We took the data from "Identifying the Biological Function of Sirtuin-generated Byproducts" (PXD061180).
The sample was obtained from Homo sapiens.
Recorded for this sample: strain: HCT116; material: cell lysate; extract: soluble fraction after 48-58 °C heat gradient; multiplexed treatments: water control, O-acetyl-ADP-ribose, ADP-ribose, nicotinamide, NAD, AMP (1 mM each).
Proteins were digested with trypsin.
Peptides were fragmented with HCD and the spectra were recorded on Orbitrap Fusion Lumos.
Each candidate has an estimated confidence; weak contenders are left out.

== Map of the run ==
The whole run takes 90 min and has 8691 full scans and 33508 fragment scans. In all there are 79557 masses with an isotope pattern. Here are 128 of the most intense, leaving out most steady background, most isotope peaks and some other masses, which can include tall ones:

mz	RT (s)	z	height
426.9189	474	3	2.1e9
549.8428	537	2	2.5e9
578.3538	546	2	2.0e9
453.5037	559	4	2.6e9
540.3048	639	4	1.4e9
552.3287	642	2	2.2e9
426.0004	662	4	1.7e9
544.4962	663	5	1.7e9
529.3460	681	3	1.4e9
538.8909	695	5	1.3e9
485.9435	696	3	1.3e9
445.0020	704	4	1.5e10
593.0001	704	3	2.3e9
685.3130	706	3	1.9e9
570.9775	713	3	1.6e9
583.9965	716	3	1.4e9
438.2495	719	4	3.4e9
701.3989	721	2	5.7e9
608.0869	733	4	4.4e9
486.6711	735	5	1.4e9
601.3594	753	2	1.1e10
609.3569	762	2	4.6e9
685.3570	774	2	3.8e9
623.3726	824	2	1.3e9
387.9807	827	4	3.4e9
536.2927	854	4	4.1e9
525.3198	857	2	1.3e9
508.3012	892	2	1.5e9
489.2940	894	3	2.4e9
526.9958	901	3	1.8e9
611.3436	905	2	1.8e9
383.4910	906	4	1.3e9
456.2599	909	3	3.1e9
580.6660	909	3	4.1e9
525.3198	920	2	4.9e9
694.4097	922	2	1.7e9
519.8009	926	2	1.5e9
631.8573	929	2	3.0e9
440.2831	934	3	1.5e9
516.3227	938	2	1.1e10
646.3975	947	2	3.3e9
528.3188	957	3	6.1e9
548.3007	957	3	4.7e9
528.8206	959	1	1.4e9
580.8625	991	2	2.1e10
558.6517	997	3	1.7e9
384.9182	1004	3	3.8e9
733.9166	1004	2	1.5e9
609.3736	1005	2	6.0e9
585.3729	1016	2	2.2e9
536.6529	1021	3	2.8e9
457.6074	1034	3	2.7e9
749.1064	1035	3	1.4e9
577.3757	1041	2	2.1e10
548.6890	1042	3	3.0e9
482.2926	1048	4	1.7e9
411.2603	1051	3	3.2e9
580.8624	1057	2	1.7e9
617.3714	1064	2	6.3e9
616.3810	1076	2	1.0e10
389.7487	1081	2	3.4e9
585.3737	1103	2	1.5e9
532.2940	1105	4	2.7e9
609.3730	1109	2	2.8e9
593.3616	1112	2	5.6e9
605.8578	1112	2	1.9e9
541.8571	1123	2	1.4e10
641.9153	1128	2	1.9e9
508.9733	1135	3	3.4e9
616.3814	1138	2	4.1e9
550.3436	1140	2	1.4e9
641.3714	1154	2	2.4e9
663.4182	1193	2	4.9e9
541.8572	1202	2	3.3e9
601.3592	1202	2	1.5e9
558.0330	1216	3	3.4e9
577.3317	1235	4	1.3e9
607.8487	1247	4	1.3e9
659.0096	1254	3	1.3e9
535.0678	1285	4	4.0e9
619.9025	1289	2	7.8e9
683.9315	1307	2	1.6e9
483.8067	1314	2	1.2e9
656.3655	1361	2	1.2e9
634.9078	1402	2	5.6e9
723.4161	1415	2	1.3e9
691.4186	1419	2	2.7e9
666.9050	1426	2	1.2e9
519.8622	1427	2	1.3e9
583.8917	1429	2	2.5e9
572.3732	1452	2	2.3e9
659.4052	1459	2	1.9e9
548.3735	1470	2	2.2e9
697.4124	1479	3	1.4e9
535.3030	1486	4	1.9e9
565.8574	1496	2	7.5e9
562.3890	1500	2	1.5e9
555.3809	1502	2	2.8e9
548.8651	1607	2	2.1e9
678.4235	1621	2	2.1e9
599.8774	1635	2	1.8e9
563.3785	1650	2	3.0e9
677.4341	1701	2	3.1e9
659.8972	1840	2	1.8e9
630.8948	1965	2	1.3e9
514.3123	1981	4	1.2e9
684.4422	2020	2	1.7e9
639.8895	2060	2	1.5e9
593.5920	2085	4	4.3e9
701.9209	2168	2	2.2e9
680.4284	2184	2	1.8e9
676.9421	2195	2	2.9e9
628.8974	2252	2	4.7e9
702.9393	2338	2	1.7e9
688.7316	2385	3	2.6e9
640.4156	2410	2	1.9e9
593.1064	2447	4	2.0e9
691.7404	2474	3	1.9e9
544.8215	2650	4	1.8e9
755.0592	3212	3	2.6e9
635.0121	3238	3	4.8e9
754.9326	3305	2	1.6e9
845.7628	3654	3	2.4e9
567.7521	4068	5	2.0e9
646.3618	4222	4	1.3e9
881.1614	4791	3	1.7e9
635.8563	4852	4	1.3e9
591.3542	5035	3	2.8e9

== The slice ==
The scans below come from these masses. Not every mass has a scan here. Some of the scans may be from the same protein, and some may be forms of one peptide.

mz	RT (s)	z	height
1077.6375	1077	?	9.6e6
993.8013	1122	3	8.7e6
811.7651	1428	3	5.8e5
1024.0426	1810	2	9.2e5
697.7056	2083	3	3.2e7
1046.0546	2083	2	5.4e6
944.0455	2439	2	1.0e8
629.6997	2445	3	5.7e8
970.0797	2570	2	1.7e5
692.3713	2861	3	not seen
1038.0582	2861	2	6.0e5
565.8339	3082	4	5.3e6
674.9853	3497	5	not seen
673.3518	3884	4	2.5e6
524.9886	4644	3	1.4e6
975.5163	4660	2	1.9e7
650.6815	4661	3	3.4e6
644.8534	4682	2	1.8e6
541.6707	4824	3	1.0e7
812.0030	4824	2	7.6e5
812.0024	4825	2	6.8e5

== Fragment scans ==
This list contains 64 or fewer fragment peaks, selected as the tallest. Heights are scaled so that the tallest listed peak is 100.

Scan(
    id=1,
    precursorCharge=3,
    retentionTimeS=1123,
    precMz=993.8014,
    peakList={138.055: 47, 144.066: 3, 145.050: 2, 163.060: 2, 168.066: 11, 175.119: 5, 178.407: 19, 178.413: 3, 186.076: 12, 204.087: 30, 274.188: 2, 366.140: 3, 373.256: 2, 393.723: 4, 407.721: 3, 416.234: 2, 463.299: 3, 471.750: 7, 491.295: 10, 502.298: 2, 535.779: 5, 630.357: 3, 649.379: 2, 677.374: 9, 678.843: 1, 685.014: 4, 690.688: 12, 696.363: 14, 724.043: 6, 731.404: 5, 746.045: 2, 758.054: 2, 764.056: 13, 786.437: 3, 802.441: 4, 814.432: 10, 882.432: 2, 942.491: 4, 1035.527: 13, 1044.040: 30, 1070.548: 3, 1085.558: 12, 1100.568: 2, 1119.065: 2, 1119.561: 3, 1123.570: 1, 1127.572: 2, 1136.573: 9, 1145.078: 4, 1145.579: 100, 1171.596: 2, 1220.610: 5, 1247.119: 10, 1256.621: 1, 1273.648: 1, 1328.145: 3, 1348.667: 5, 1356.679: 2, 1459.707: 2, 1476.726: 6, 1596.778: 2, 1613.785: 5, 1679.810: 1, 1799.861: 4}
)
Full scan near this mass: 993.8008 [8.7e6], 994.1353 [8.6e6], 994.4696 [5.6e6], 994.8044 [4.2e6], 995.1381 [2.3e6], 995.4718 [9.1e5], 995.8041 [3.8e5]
Marked peaks: 138.06 is ox HexNAc fragment, 204.09 is ox HexNAc, 1044.04 is Y0²⁺, 696.36 is Y0³⁺, 764.06 is Y1³⁺, 186.08 is ox HexNAc-H2O, 168.07 is ox HexNAc-2H2O, 1247.12 is Y2²⁺, 814.43 is b3, 491.30 is b1, 677.37 is b2, 471.75 is b4²⁺, 175.12 is y1, 535.78 is b5²⁺, 731.40 is y6, 942.49 is b4, 802.44 is y7, 144.07 is ox HexNAc fragment, 407.72 is b3²⁺, 786.44 is a3, 366.14 is ox HexHexNAc, 463.30 is a1, 1070.55 is b5, 1328.15 is Y3²⁺, 630.36 is y5, 649.38 is a2, 373.26 is y3, 502.30 is y4, 1596.78 is y13, 1127.57 is y10-H2O, 1356.68 is b8, 1171.60 is b6, 274.19 is y2, 1256.62 is y11-NH3, 678.84 is b8²⁺, 1273.65 is y11
Likeliest peptide: [+304.2071]-WWHQQTN[+892.3172]ATQEVVR
Confidence: 0.90
From: Lysosomal alpha-mannosidase (MAN2B1, O00754)

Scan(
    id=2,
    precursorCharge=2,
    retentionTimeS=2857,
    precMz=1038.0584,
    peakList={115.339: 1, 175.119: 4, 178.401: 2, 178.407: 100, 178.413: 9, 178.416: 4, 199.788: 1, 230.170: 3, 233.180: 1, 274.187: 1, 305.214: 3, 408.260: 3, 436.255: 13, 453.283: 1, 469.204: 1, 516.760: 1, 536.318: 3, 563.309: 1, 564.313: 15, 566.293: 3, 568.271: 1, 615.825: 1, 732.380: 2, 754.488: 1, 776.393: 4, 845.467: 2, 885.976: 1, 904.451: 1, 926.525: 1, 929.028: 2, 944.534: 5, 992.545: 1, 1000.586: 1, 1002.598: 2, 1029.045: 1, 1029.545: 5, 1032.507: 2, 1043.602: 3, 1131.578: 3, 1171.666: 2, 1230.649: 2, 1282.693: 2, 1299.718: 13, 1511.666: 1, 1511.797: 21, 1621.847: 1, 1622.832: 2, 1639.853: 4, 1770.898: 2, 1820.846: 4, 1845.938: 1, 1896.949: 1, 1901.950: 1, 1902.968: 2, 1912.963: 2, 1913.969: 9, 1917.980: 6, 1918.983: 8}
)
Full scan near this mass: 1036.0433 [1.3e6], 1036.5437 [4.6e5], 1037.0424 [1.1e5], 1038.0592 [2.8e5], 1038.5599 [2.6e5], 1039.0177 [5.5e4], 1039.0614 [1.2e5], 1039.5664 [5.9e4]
Marked peaks: 1511.80 is y13, 564.31 is b2, 1299.72 is y11, 436.26 is b1, 944.53 is y8, 1029.55 is precursor-NH3²⁺, 776.39 is b4, 1639.85 is y14, 175.12 is y1, 1043.60 is y9, 536.32 is a2, 408.26 is a1, 305.21 is intact tag, 1131.58 is b7, 1282.69 is y11-NH3, 845.47 is y7, 1230.65 is b8, 1032.51 is b6, 1171.67 is y10, 732.38 is y6, 1622.83 is y14-NH3, 1029.05 is precursor-H2O²⁺, 1621.85 is y14-H2O, 904.45 is b5, 568.27 is internal PDQQV, 274.19 is y2, 469.20 is internal QPDQ
Likeliest peptide: [+304.2071]-MQPDQQVVINC[+57.0215]AIVR
Confidence: 0.99
From: Vasodilator-stimulated phosphoprotein (VASP, P50552)

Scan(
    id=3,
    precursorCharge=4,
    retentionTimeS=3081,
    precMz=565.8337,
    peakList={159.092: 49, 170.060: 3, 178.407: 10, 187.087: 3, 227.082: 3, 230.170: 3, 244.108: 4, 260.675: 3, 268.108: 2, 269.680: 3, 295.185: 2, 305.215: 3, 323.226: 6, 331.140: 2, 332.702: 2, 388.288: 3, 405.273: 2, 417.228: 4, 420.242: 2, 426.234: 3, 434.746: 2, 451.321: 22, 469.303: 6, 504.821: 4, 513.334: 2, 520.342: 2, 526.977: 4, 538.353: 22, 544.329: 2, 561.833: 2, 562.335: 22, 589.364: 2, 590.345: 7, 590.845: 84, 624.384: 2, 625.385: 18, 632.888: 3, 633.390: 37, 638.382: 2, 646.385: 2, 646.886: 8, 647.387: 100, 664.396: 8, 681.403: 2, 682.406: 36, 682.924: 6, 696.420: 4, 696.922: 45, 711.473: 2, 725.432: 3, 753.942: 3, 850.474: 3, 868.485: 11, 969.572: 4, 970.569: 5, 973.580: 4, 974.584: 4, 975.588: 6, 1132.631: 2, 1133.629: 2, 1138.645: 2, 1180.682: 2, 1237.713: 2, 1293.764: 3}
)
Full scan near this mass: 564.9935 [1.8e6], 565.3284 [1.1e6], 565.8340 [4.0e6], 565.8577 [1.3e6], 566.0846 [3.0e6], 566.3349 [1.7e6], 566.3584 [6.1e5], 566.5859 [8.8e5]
Marked peaks: 159.09 is immonium W, 696.92 is b8²⁺, 451.32 is y1, 538.35 is y2, 625.39 is y3, 868.49 is y5, 426.23 is y5-NH3²⁺, 850.47 is y5-H2O, 269.68 is y2²⁺, 305.22 is intact tag, 260.68 is y2-H2O²⁺, 725.43 is b9²⁺, 520.34 is y2-H2O, 331.14 is internal GWS, 434.75 is y5²⁺
Likeliest peptide: LEYLVK[+304.2071]WRGWSSK[+304.2071]
Confidence: 0.75
From: Chromobox protein homolog 2 (CBX2, Q14781), if the peptide is right

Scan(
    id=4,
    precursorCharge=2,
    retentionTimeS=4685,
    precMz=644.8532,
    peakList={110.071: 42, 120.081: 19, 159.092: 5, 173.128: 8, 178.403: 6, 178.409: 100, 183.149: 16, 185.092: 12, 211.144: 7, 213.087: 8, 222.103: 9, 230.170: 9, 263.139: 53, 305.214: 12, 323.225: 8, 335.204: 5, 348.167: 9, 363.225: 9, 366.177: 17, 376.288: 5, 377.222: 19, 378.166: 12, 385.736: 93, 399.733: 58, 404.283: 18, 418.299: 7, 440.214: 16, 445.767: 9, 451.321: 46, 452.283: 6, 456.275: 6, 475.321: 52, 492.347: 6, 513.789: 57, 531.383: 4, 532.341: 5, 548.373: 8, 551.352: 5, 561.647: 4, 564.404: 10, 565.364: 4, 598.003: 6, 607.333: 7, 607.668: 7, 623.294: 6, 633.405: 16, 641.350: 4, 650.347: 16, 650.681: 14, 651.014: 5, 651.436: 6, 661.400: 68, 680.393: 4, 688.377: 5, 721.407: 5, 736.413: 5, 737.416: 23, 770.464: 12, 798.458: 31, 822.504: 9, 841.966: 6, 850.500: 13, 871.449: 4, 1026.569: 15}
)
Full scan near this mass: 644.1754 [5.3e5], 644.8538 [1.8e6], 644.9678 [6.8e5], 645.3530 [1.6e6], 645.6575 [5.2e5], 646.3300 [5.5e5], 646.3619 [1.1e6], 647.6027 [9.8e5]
Marked peaks: 661.40 is b3, 399.73 is b4²⁺, 513.79 is b6²⁺, 263.14 is y2, 475.32 is b2, 110.07 is immonium H, 798.46 is b4, 120.08 is immonium F, 404.28 is b1, 366.18 is internal HID, 633.41 is a3, 1026.57 is b6, 770.46 is a4, 185.09 is internal DP-CO, 305.21 is intact tag, 378.17 is y3, 213.09 is internal DP, 456.28 is b5²⁺, 376.29 is a1, 159.09 is immonium W
Likeliest peptide: [+304.2071]-VAWHIDPF
Confidence: 0.98
From: Lysosomal alpha-mannosidase (MAN2B1, O00754)

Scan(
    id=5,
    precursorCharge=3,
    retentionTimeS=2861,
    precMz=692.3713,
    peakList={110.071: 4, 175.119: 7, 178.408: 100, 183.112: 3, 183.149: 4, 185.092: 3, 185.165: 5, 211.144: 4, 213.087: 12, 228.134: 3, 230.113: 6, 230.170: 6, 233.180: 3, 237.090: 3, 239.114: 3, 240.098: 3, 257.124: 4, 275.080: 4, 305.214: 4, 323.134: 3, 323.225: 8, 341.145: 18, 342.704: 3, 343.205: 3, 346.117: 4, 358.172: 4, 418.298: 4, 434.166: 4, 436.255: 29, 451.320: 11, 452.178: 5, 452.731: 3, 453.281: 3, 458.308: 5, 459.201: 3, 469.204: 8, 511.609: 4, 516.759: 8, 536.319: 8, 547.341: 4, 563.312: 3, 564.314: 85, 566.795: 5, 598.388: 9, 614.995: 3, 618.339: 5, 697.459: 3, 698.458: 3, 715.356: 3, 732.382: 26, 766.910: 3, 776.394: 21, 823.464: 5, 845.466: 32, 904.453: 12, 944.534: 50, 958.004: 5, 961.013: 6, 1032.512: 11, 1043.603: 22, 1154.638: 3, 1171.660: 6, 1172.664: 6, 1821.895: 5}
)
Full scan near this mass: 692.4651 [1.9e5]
Same neutral mass as scan 2, at another charge and at about the same time. Shared peaks include scan 2's b5, b6, y1, y6, y7, y8, y9 and y10.
Marked peaks: 564.31 is b2, 944.53 is y8, 845.47 is y7, 436.26 is b1, 732.38 is y6, 1043.60 is y9, 776.39 is b4, 341.15 is internal QPD, 213.09 is internal PD, 904.45 is b5, 1032.51 is b6, 469.20 is internal QPDQ, 536.32 is a2, 175.12 is y1, 1172.66 is y10 M+1, 1171.66 is y10, 618.34 is y5, 458.31 is y4, 257.12 is internal QQ, 346.12 is internal NC[+57.0215]A, 275.08 is internal NC[+57.0215], 305.21 is intact tag, 228.13 is internal QV, 1154.64 is y10-NH3, 185.09 is internal PD-CO, 459.20 is internal INC[+57.0215]A, 715.36 is y6-NH3
Likeliest peptide: [+304.2071]-MQPDQQVVINC[+57.0215]AIVR
Confidence: 0.99
From: Vasodilator-stimulated phosphoprotein (VASP, P50552)

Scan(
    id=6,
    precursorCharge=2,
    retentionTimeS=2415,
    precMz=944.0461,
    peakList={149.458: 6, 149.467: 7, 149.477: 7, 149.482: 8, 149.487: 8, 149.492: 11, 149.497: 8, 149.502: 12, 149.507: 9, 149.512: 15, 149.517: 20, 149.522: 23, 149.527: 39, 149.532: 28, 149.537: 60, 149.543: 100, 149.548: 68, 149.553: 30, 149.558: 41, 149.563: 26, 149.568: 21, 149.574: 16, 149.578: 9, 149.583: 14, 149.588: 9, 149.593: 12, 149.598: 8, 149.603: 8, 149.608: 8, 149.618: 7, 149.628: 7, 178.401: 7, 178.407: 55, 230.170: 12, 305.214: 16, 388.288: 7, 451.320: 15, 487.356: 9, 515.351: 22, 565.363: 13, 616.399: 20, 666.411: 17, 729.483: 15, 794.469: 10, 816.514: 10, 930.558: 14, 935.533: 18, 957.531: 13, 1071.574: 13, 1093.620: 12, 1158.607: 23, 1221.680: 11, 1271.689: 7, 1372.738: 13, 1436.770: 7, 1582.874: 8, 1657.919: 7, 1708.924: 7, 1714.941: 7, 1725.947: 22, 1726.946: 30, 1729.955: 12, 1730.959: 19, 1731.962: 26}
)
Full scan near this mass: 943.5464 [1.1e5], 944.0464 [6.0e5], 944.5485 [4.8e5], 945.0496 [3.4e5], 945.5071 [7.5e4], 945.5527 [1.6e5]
Marked peaks: 1158.61 is y7, 515.35 is b2, 616.40 is b3, 935.53 is precursor-NH3²⁺, 666.41 is y3, 305.21 is intact tag, 451.32 is y1, 729.48 is b4, 930.56 is b6, 565.36 is y2, 957.53 is y5, 1071.57 is y6, 1372.74 is y9, 1093.62 is b7, 1221.68 is b8, 794.47 is y4, 816.51 is b5, 487.36 is a2, 1271.69 is y8, 1436.77 is b10
Likeliest peptide: [+304.2071]-PLTLSNYQTNK[+304.2071]
Confidence: 0.99
From: Cystatin-B (CSTB, P04080)

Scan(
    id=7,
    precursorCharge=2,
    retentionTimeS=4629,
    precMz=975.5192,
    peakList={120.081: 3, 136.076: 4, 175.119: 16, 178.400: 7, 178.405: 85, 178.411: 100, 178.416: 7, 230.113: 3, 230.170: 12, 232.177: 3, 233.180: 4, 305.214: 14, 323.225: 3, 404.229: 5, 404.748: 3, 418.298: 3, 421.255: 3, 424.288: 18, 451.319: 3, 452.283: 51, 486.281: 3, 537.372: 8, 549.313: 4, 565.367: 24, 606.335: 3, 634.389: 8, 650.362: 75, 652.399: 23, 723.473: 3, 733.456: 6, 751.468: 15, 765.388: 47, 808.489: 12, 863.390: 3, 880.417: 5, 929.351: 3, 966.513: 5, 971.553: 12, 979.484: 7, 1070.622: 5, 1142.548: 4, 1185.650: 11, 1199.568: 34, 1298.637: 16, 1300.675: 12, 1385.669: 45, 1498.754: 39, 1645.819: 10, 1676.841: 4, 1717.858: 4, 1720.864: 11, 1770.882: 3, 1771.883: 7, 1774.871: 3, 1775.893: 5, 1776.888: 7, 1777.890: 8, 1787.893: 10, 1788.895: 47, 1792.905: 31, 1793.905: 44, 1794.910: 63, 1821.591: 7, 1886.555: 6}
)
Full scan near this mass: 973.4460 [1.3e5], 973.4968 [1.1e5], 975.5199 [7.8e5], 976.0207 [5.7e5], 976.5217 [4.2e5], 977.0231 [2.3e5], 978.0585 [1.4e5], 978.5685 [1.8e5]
Marked peaks: 650.36 is y5, 452.28 is b1, 765.39 is y6, 1385.67 is y12, 1498.75 is y13, 1199.57 is y10, 565.37 is b2, 652.40 is b3, 424.29 is a1, 1298.64 is y11, 175.12 is y1, 751.47 is b4, 305.21 is intact tag, 808.49 is b5, 1300.68 is b9, 971.55 is b6, 1185.65 is b8, 537.37 is a2, 634.39 is b3-H2O, 979.48 is y8, 733.46 is b4-H2O, 880.42 is y7, 1070.62 is b7, 404.23 is y3-NH3, 966.51 is precursor-H2O²⁺, 1676.84 is b12, 136.08 is immonium Y, 1142.55 is y9, 549.31 is y4, 120.08 is immonium F, 230.11 is internal TQ, 421.26 is y3, 723.47 is a4, 863.39 is y7-NH3
Likeliest peptide: [+304.2071]-FISVGYVDDTQFVR
Confidence: 0.99
From: Putative HLA class I histocompatibility antigen, alpha chain H (HLA-H, P01893) (or a close relative)

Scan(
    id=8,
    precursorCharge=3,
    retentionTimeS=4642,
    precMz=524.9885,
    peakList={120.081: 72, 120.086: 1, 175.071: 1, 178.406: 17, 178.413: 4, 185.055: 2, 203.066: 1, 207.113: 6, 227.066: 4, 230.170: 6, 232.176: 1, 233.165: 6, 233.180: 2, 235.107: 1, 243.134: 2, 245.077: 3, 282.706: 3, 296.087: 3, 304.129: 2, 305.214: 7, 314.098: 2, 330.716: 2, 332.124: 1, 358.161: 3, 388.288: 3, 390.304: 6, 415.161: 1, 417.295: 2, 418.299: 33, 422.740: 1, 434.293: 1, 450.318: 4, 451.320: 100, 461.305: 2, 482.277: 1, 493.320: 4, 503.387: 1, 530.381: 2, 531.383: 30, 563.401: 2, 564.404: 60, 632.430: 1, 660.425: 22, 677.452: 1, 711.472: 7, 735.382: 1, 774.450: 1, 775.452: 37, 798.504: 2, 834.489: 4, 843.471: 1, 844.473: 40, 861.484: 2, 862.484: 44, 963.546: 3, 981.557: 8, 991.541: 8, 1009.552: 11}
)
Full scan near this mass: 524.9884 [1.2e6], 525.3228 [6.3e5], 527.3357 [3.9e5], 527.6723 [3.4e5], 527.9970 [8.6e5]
Marked peaks: 451.32 is y1, 120.08 is immonium F, 564.40 is y2, 862.48 is b5, 844.47 is b5-H2O, 775.45 is b4, 418.30 is b1, 531.38 is b2, 660.43 is b3, 1009.55 is b6, 981.56 is a6, 991.54 is b6-H2O, 305.21 is intact tag, 711.47 is y3, 390.30 is a1, 207.11 is internal SF-CO, 227.07 is internal ED-H2O, 834.49 is a5, 282.71 is y2²⁺, 358.16 is internal LED, 245.08 is internal ED, 185.06 is internal DS-H2O, 243.13 is internal LE, 798.50 is y4, 235.11 is internal SF, 175.07 is internal DS-CO, 203.07 is internal DS, 503.39 is a2, 632.43 is a3, 434.29 is y1-NH3
Likeliest peptide: [+304.2071]-ILEDSFLK[+304.2071]
Confidence: 0.99
From: Zinc fingers and homeoboxes protein 2 (ZHX2, Q9Y6X8)

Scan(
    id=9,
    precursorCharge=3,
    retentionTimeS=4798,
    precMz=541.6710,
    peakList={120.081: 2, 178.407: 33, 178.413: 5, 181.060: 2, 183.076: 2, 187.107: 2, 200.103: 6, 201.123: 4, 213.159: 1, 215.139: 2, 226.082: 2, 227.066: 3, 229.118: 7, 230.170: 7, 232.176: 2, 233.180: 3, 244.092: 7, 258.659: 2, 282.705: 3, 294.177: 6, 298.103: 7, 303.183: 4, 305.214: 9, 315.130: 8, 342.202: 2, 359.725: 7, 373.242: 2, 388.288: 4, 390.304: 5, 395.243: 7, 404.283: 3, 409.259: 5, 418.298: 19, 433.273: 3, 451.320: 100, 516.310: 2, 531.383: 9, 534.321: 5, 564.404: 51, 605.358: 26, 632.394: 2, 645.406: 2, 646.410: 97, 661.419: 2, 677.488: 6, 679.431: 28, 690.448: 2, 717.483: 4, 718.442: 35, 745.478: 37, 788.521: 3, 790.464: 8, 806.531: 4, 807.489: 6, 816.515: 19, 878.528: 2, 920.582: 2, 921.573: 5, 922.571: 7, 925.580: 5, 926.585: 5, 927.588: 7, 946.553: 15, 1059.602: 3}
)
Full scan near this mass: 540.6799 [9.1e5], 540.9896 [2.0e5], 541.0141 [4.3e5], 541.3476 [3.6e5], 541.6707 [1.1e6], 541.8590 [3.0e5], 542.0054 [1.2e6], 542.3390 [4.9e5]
Marked peaks: 451.32 is y1, 646.41 is b3, 564.40 is y2, 745.48 is b4, 679.43 is y3, 816.52 is b5, 418.30 is b1, 531.38 is b2, 305.21 is intact tag, 790.46 is y4-NH3, 315.13 is internal AQD, 244.09 is internal QD, 229.12 is internal LD, 395.24 is y4-H2O²⁺, 807.49 is y4, 200.10 is internal AQ, 390.30 is a1, 201.12 is internal LD-CO, 717.48 is a4, 1059.60 is b7, 788.52 is a5, 282.71 is y2²⁺, 661.42 is y3-H2O, 878.53 is y5
Likeliest peptide: [+304.2071]-ILDVAQDLK[+304.2071]
Confidence: 0.99
From: CCR4-NOT transcription complex subunit 1 (CNOT1, A5YKK6)

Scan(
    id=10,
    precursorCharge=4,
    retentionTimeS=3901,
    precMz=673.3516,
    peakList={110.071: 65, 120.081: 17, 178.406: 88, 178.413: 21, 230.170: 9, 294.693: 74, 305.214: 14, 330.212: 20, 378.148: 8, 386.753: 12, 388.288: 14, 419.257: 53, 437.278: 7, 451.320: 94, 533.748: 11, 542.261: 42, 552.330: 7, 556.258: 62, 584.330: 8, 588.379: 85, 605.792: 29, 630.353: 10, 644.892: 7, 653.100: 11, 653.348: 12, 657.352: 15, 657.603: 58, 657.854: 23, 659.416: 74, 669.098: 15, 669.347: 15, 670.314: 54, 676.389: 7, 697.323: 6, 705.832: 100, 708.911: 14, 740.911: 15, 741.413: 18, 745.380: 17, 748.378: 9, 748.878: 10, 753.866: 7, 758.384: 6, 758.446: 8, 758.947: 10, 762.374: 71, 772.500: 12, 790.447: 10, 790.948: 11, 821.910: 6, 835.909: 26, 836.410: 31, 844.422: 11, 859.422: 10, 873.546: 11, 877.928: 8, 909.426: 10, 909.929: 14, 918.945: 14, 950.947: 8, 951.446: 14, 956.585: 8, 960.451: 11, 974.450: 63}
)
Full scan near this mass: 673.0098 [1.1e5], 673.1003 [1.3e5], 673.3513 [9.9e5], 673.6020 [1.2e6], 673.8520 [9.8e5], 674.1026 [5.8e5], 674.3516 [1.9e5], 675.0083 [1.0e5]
Marked peaks: 705.83 is b10²⁺, 451.32 is y1, 588.38 is y2, 294.69 is y2²⁺, 659.42 is y3, 762.37 is b11²⁺, 110.07 is immonium H, 974.45 is b6, 556.26 is b7²⁺, 670.31 is b9²⁺, 419.26 is b1, 836.41 is b12²⁺ M+1, 605.79 is b8²⁺, 835.91 is b12²⁺, 330.21 is y3²⁺, 741.41 is y10²⁺ M+1, 120.08 is immonium F, 745.38 is b4, 669.35 is precursor-NH3⁴⁺ M+1, 740.91 is y10²⁺, 657.35 is precursor-CH4SO⁴⁺, 669.10 is precursor-NH3⁴⁺, 909.93 is b13²⁺ M+1, 305.21 is intact tag, 708.91 is y10-CH4SO²⁺, 951.45 is b14-H2O²⁺ M+1, 772.50 is y4, 386.75 is y4²⁺, 790.95 is y11²⁺ M+1, 873.55 is y5, 909.43 is b13²⁺, 859.42 is b5, 790.45 is y11²⁺, 758.95 is y11-CH4SO²⁺ M+1, 630.35 is b3, 950.95 is b14-H2O²⁺, 956.59 is y6-CH4SO, 584.33 is y7²⁺, 758.45 is y11-CH4SO²⁺, 753.87 is b11-NH3²⁺, 552.33 is y7-CH4SO²⁺, 437.28 is y5²⁺, 676.39 is y9²⁺, 697.32 is b10-NH3²⁺
Likeliest peptide: [+304.2071]-NPNDNDHVEAIFM[+15.9949]TLAHK[+304.2071]
Confidence: 0.99
From: Ras-related protein Rab-33B (RAB33B, Q9H082)

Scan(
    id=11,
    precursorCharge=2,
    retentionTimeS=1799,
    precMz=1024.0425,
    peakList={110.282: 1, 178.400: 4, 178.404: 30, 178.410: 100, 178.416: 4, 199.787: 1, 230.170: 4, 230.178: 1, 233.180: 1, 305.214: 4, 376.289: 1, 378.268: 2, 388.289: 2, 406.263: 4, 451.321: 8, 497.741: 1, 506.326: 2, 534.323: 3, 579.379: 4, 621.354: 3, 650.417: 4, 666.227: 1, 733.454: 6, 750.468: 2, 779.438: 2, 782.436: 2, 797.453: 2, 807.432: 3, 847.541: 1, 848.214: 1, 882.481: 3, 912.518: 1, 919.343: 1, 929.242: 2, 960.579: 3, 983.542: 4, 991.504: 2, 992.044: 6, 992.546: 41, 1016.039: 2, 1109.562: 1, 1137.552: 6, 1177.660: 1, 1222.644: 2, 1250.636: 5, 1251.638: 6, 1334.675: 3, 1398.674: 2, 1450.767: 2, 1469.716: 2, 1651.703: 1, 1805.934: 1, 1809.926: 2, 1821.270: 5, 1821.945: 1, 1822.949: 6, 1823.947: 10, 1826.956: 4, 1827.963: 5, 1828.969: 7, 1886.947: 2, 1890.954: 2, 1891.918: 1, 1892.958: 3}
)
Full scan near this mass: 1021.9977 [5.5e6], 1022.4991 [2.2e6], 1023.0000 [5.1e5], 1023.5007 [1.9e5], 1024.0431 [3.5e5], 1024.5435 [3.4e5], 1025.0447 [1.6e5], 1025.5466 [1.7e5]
Marked peaks: 451.32 is y1, 992.04 is precursor-CH4SO²⁺, 1251.64 is b9 M+1, 1137.55 is b8, 733.45 is y4-CH4SO, 1250.64 is b9, 579.38 is y2, 406.26 is b1, 650.42 is y3, 305.21 is intact tag, 534.32 is b3, 960.58 is y6-CH4SO, 807.43 is b5, 621.35 is b4, 797.45 is y4, 1222.64 is y8-H2O, 506.33 is a3, 779.44 is y4-H2O, 378.27 is a1, 1109.56 is a8
Likeliest peptide: [+304.2071]-TGASWTDNIM[+15.9949]AQK[+304.2071]
Confidence: 0.90
From: Arpin (ARPIN, Q7Z6K5)

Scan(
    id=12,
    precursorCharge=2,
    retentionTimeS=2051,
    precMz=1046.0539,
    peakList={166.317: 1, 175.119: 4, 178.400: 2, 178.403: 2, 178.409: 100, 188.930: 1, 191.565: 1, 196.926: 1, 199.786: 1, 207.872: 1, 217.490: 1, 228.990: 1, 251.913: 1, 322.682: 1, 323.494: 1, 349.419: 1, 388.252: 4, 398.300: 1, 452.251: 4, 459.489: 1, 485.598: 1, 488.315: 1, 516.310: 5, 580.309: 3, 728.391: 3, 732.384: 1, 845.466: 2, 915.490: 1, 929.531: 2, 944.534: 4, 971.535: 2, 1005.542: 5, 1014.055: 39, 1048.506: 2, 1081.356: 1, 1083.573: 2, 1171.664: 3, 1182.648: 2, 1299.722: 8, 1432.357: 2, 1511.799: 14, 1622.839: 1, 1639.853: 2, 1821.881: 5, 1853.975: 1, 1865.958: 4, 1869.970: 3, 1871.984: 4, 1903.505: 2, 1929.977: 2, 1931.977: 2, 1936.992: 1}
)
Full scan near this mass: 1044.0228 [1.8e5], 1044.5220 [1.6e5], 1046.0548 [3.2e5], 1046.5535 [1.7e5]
Compared with scan 2, the neutral mass is about 15.99 Da heavier. The peaks in common include that scan's y1, y6, y7, y8, y10, y11, y13 and y14. Shifted by that mass: that scan's b1 to 452.25, b2 to 580.31, b6 to 1048.51.
Marked peaks: 1014.06 is precursor-CH4SO²⁺, 1511.80 is y13, 1299.72 is y11, 516.31 is b2-CH4SO, 944.53 is y8, 175.12 is y1, 452.25 is b1, 580.31 is b2, 728.39 is b4-CH4SO, 1171.66 is y10, 845.47 is y7, 1639.85 is y14, 1182.65 is b8-CH4SO, 1083.57 is b7-CH4SO, 1048.51 is b6, 732.38 is y6, 1622.84 is y14-NH3
Likeliest peptide: [+304.2071]-M[+15.9949]QPDQQVVINC[+57.0215]AIVR
Confidence: 0.99
From: Vasodilator-stimulated phosphoprotein (VASP, P50552)

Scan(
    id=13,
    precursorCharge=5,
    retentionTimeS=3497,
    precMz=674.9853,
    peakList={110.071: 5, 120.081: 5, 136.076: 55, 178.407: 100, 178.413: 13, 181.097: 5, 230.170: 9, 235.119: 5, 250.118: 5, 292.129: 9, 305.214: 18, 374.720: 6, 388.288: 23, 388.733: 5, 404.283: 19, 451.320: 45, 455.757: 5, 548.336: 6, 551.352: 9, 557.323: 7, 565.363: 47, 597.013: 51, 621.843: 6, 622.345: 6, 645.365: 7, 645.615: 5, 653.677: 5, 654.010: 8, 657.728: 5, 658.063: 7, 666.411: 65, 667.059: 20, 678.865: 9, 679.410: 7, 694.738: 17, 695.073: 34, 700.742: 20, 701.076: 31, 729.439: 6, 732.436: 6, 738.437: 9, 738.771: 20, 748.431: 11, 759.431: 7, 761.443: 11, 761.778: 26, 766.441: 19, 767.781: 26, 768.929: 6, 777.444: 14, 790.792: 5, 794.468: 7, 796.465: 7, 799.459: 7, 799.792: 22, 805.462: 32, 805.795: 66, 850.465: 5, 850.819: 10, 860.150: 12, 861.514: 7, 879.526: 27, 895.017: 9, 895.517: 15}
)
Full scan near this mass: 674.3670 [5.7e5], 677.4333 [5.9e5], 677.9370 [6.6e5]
Compared with scan 6, this peptide measures about 1483.81 Da heavier. Shared peaks include scan 6's y1, y2, y3 and y4.
Marked peaks: 805.80 is b16³⁺ M+1, 666.41 is y3, 136.08 is immonium Y, 597.01 is b10³⁺, 565.36 is y2, 451.32 is y1, 805.46 is b16³⁺, 701.08 is b13³⁺ M+1, 879.53 is b5, 667.06 is b12³⁺, 700.74 is b13³⁺, 738.77 is b14³⁺ M+1, 404.28 is b1, 766.44 is b4, 305.21 is intact tag, 895.52 is b10²⁺ M+1, 777.44 is y4-NH3, 748.43 is b4-H2O, 895.02 is b10²⁺, 738.44 is b14³⁺, 551.35 is b2, 678.87 is b9²⁺, 292.13 is internal YQ, 794.47 is y4, 679.41 is b3, 861.51 is b5-H2O, 557.32 is b7²⁺, 548.34 is y2-NH3, 622.35 is b8²⁺ M+1, 621.84 is b8²⁺, 120.08 is immonium F, 235.12 is internal PH, 388.73 is y4-H2O²⁺, 110.07 is immonium H
Likeliest peptide: [+304.2071]-VFQSLPHENK[+304.2071]PLTLSNYQTNK[+304.2071]
Confidence: 0.99
From: Cystatin-B (CSTB, P04080)

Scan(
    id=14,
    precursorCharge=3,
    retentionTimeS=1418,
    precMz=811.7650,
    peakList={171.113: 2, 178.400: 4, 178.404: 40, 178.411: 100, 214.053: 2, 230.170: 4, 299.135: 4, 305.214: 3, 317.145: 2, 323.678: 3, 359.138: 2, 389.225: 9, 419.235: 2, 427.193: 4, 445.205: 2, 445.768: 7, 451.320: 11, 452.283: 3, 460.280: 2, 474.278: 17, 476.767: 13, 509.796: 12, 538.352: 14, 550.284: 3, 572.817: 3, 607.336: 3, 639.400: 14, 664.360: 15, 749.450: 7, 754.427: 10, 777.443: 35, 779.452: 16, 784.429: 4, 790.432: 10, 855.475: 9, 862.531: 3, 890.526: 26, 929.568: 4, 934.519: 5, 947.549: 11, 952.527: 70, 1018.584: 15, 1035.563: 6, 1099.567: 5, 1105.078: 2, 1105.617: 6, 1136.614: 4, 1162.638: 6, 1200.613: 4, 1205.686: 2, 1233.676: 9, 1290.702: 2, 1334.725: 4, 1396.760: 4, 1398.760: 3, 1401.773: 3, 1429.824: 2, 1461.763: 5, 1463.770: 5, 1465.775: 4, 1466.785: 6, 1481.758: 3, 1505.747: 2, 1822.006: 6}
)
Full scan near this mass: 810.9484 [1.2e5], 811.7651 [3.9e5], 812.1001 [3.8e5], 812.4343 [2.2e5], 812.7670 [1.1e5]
Marked peaks: 952.53 is y6, 777.44 is b6, 890.53 is b7, 1018.58 is b9, 664.36 is b5, 538.35 is y2, 639.40 is y3, 476.77 is y6²⁺, 947.55 is b8, 451.32 is y1, 754.43 is y4, 790.43 is precursor-CH4SO³⁺, 1233.68 is b12, 855.48 is y5, 749.45 is a6, 1105.62 is b10, 1162.64 is b11, 1035.56 is y7-CH4SO, 1099.57 is y7, 934.52 is y6-H2O, 1200.61 is y8, 1136.61 is y8-CH4SO, 1334.73 is b13, 862.53 is a7, 305.21 is intact tag, 1481.76 is b14, 550.28 is y7²⁺, 607.34 is b4, 1205.69 is a12, 419.24 is y5-H2O²⁺, 317.15 is internal SGAT, 171.11 is internal GL
Likeliest peptide: [+304.2071]-GTGSGLIGASGATM[+15.9949]PTDTSK[+304.2071]
Confidence: 0.99
From: Chromobox protein homolog 2 (CBX2, Q14781)

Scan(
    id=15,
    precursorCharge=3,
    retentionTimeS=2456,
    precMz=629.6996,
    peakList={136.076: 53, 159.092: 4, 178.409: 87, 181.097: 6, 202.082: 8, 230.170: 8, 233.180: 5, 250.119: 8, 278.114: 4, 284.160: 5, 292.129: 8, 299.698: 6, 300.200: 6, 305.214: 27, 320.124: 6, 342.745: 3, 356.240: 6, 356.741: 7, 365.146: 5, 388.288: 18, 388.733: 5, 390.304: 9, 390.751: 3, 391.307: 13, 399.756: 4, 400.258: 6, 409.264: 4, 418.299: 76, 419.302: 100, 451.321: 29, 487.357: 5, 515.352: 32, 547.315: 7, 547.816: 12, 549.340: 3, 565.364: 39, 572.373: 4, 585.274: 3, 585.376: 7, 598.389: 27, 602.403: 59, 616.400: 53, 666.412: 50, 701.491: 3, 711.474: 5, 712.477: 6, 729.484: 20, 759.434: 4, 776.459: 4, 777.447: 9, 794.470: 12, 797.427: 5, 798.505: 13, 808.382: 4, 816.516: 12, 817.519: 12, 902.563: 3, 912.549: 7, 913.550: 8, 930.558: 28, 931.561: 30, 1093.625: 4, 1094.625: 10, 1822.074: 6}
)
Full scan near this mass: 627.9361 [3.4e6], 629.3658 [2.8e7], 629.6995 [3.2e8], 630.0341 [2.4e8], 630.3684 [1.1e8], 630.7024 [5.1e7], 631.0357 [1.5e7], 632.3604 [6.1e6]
Same neutral mass as scan 6, in a different charge state. Recurring here: scan 6's b4, b5, b6, b7, y1, y2, y3 and y4.
Marked peaks: 616.40 is b3, 136.08 is immonium Y, 666.41 is y3, 565.36 is y2, 515.35 is b2, 931.56 is b6 M+1, 451.32 is y1, 930.56 is b6, 305.21 is intact tag, 598.39 is b3-H2O, 729.48 is b4, 798.51 is b5-H2O, 817.52 is b5 M+1, 816.52 is b5, 794.47 is y4, 777.45 is y4-NH3, 912.55 is b6-H2O, 711.47 is b4-H2O, 388.73 is y4-H2O²⁺, 365.15 is internal SNY, 487.36 is a2, 1093.63 is b7, 776.46 is y4-H2O, 701.49 is a4, 902.56 is a6
Likeliest peptide: [+304.2071]-PLTLSNYQTNK[+304.2071]
Confidence: 0.90
Not ruled out: [+304.2071]-LPTLSNYQTNK[+304.2071] (0.05)
Two adjacent residues could be the other way round.
From: Cystatin-B (CSTB, P04080)

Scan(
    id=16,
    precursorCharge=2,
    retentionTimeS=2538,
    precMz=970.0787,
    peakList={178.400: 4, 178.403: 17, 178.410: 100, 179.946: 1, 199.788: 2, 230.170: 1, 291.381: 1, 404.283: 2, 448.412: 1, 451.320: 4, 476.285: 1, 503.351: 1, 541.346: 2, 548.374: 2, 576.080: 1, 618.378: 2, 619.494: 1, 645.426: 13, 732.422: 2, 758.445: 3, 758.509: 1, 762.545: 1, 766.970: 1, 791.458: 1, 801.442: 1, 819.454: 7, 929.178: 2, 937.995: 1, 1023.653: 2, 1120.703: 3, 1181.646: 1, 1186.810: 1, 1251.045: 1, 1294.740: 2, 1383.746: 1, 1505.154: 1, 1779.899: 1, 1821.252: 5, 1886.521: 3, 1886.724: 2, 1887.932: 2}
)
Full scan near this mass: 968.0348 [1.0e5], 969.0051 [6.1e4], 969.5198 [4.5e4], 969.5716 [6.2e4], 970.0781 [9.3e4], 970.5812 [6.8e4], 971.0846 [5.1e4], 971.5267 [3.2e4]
Marked peaks: 645.43 is y3, 819.45 is b5, 451.32 is y1, 1120.70 is y8, 1023.65 is y7, 732.42 is b4, 618.38 is b3, 1294.74 is b10, 404.28 is b1, 548.37 is y2, 1181.65 is b9, 503.35 is b2, 791.46 is a5, 801.44 is b5-H2O, 758.51 is y4, 476.29 is internal PPPAL
Likeliest peptide: [+304.2071]-VVDNSPPPALPPK[+304.2071]
Confidence: 0.99
From: Rap guanine nucleotide exchange factor 1 (RAPGEF1, Q13905)

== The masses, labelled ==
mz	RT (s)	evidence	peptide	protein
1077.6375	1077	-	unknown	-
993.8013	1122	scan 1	[+304.2071]-WWHQQTN[+892.3172]ATQEVVR	MAN2B1
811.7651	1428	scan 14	[+304.2071]-GTGSGLIGASGATM[+15.9949]PTDTSK[+304.2071]	CBX2
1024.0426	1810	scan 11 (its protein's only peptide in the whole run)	[+304.2071]-TGASWTDNIM[+15.9949]AQK[+304.2071]	ARPIN (rests on one peptide)
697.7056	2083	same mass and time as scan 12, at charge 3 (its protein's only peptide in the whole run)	[+304.2071]-M[+15.9949]QPDQQVVINC[+57.0215]AIVR	VASP (rests on one peptide)
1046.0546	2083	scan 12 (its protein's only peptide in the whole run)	[+304.2071]-M[+15.9949]QPDQQVVINC[+57.0215]AIVR	VASP (rests on one peptide)
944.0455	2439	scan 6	[+304.2071]-PLTLSNYQTNK[+304.2071]	CSTB
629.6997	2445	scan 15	[+304.2071]-PLTLSNYQTNK[+304.2071]	CSTB
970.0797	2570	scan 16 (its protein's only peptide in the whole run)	[+304.2071]-VVDNSPPPALPPK[+304.2071]	RAPGEF1 (rests on one peptide)
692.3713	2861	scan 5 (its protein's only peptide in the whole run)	[+304.2071]-MQPDQQVVINC[+57.0215]AIVR	VASP (rests on one peptide)
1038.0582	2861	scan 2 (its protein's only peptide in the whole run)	[+304.2071]-MQPDQQVVINC[+57.0215]AIVR	VASP (rests on one peptide)
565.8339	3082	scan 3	LEYLVK[+304.2071]WRGWSSK[+304.2071] (uncertain)	CBX2, if the peptide is right
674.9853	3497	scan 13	[+304.2071]-VFQSLPHENK[+304.2071]PLTLSNYQTNK[+304.2071]	CSTB
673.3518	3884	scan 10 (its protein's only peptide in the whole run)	[+304.2071]-NPNDNDHVEAIFM[+15.9949]TLAHK[+304.2071]	RAB33B (rests on one peptide)
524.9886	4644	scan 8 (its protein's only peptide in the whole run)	[+304.2071]-ILEDSFLK[+304.2071]	ZHX2 (rests on one peptide)
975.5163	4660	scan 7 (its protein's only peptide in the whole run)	[+304.2071]-FISVGYVDDTQFVR	HLA-H (or a close relative) (rests on one peptide)
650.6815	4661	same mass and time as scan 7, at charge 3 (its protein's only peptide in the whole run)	[+304.2071]-FISVGYVDDTQFVR	HLA-H (or a close relative) (rests on one peptide)
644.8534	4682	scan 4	[+304.2071]-VAWHIDPF	MAN2B1
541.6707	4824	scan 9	[+304.2071]-ILDVAQDLK[+304.2071]	CNOT1
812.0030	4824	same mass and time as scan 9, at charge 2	[+304.2071]-ILDVAQDLK[+304.2071]	CNOT1
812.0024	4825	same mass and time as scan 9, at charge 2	[+304.2071]-ILDVAQDLK[+304.2071]	CNOT1

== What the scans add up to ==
- Scans 1 and 4: 2 peptides of Lysosomal alpha-mannosidase (MAN2B1, O00754). These scans cover residues 127-140 and 191-198 of its 1011 residues.
- Scans 6, 13 and 15: 2 peptides of Cystatin-B (CSTB, P04080). These scans cover residues 69-89 of its 98 residues.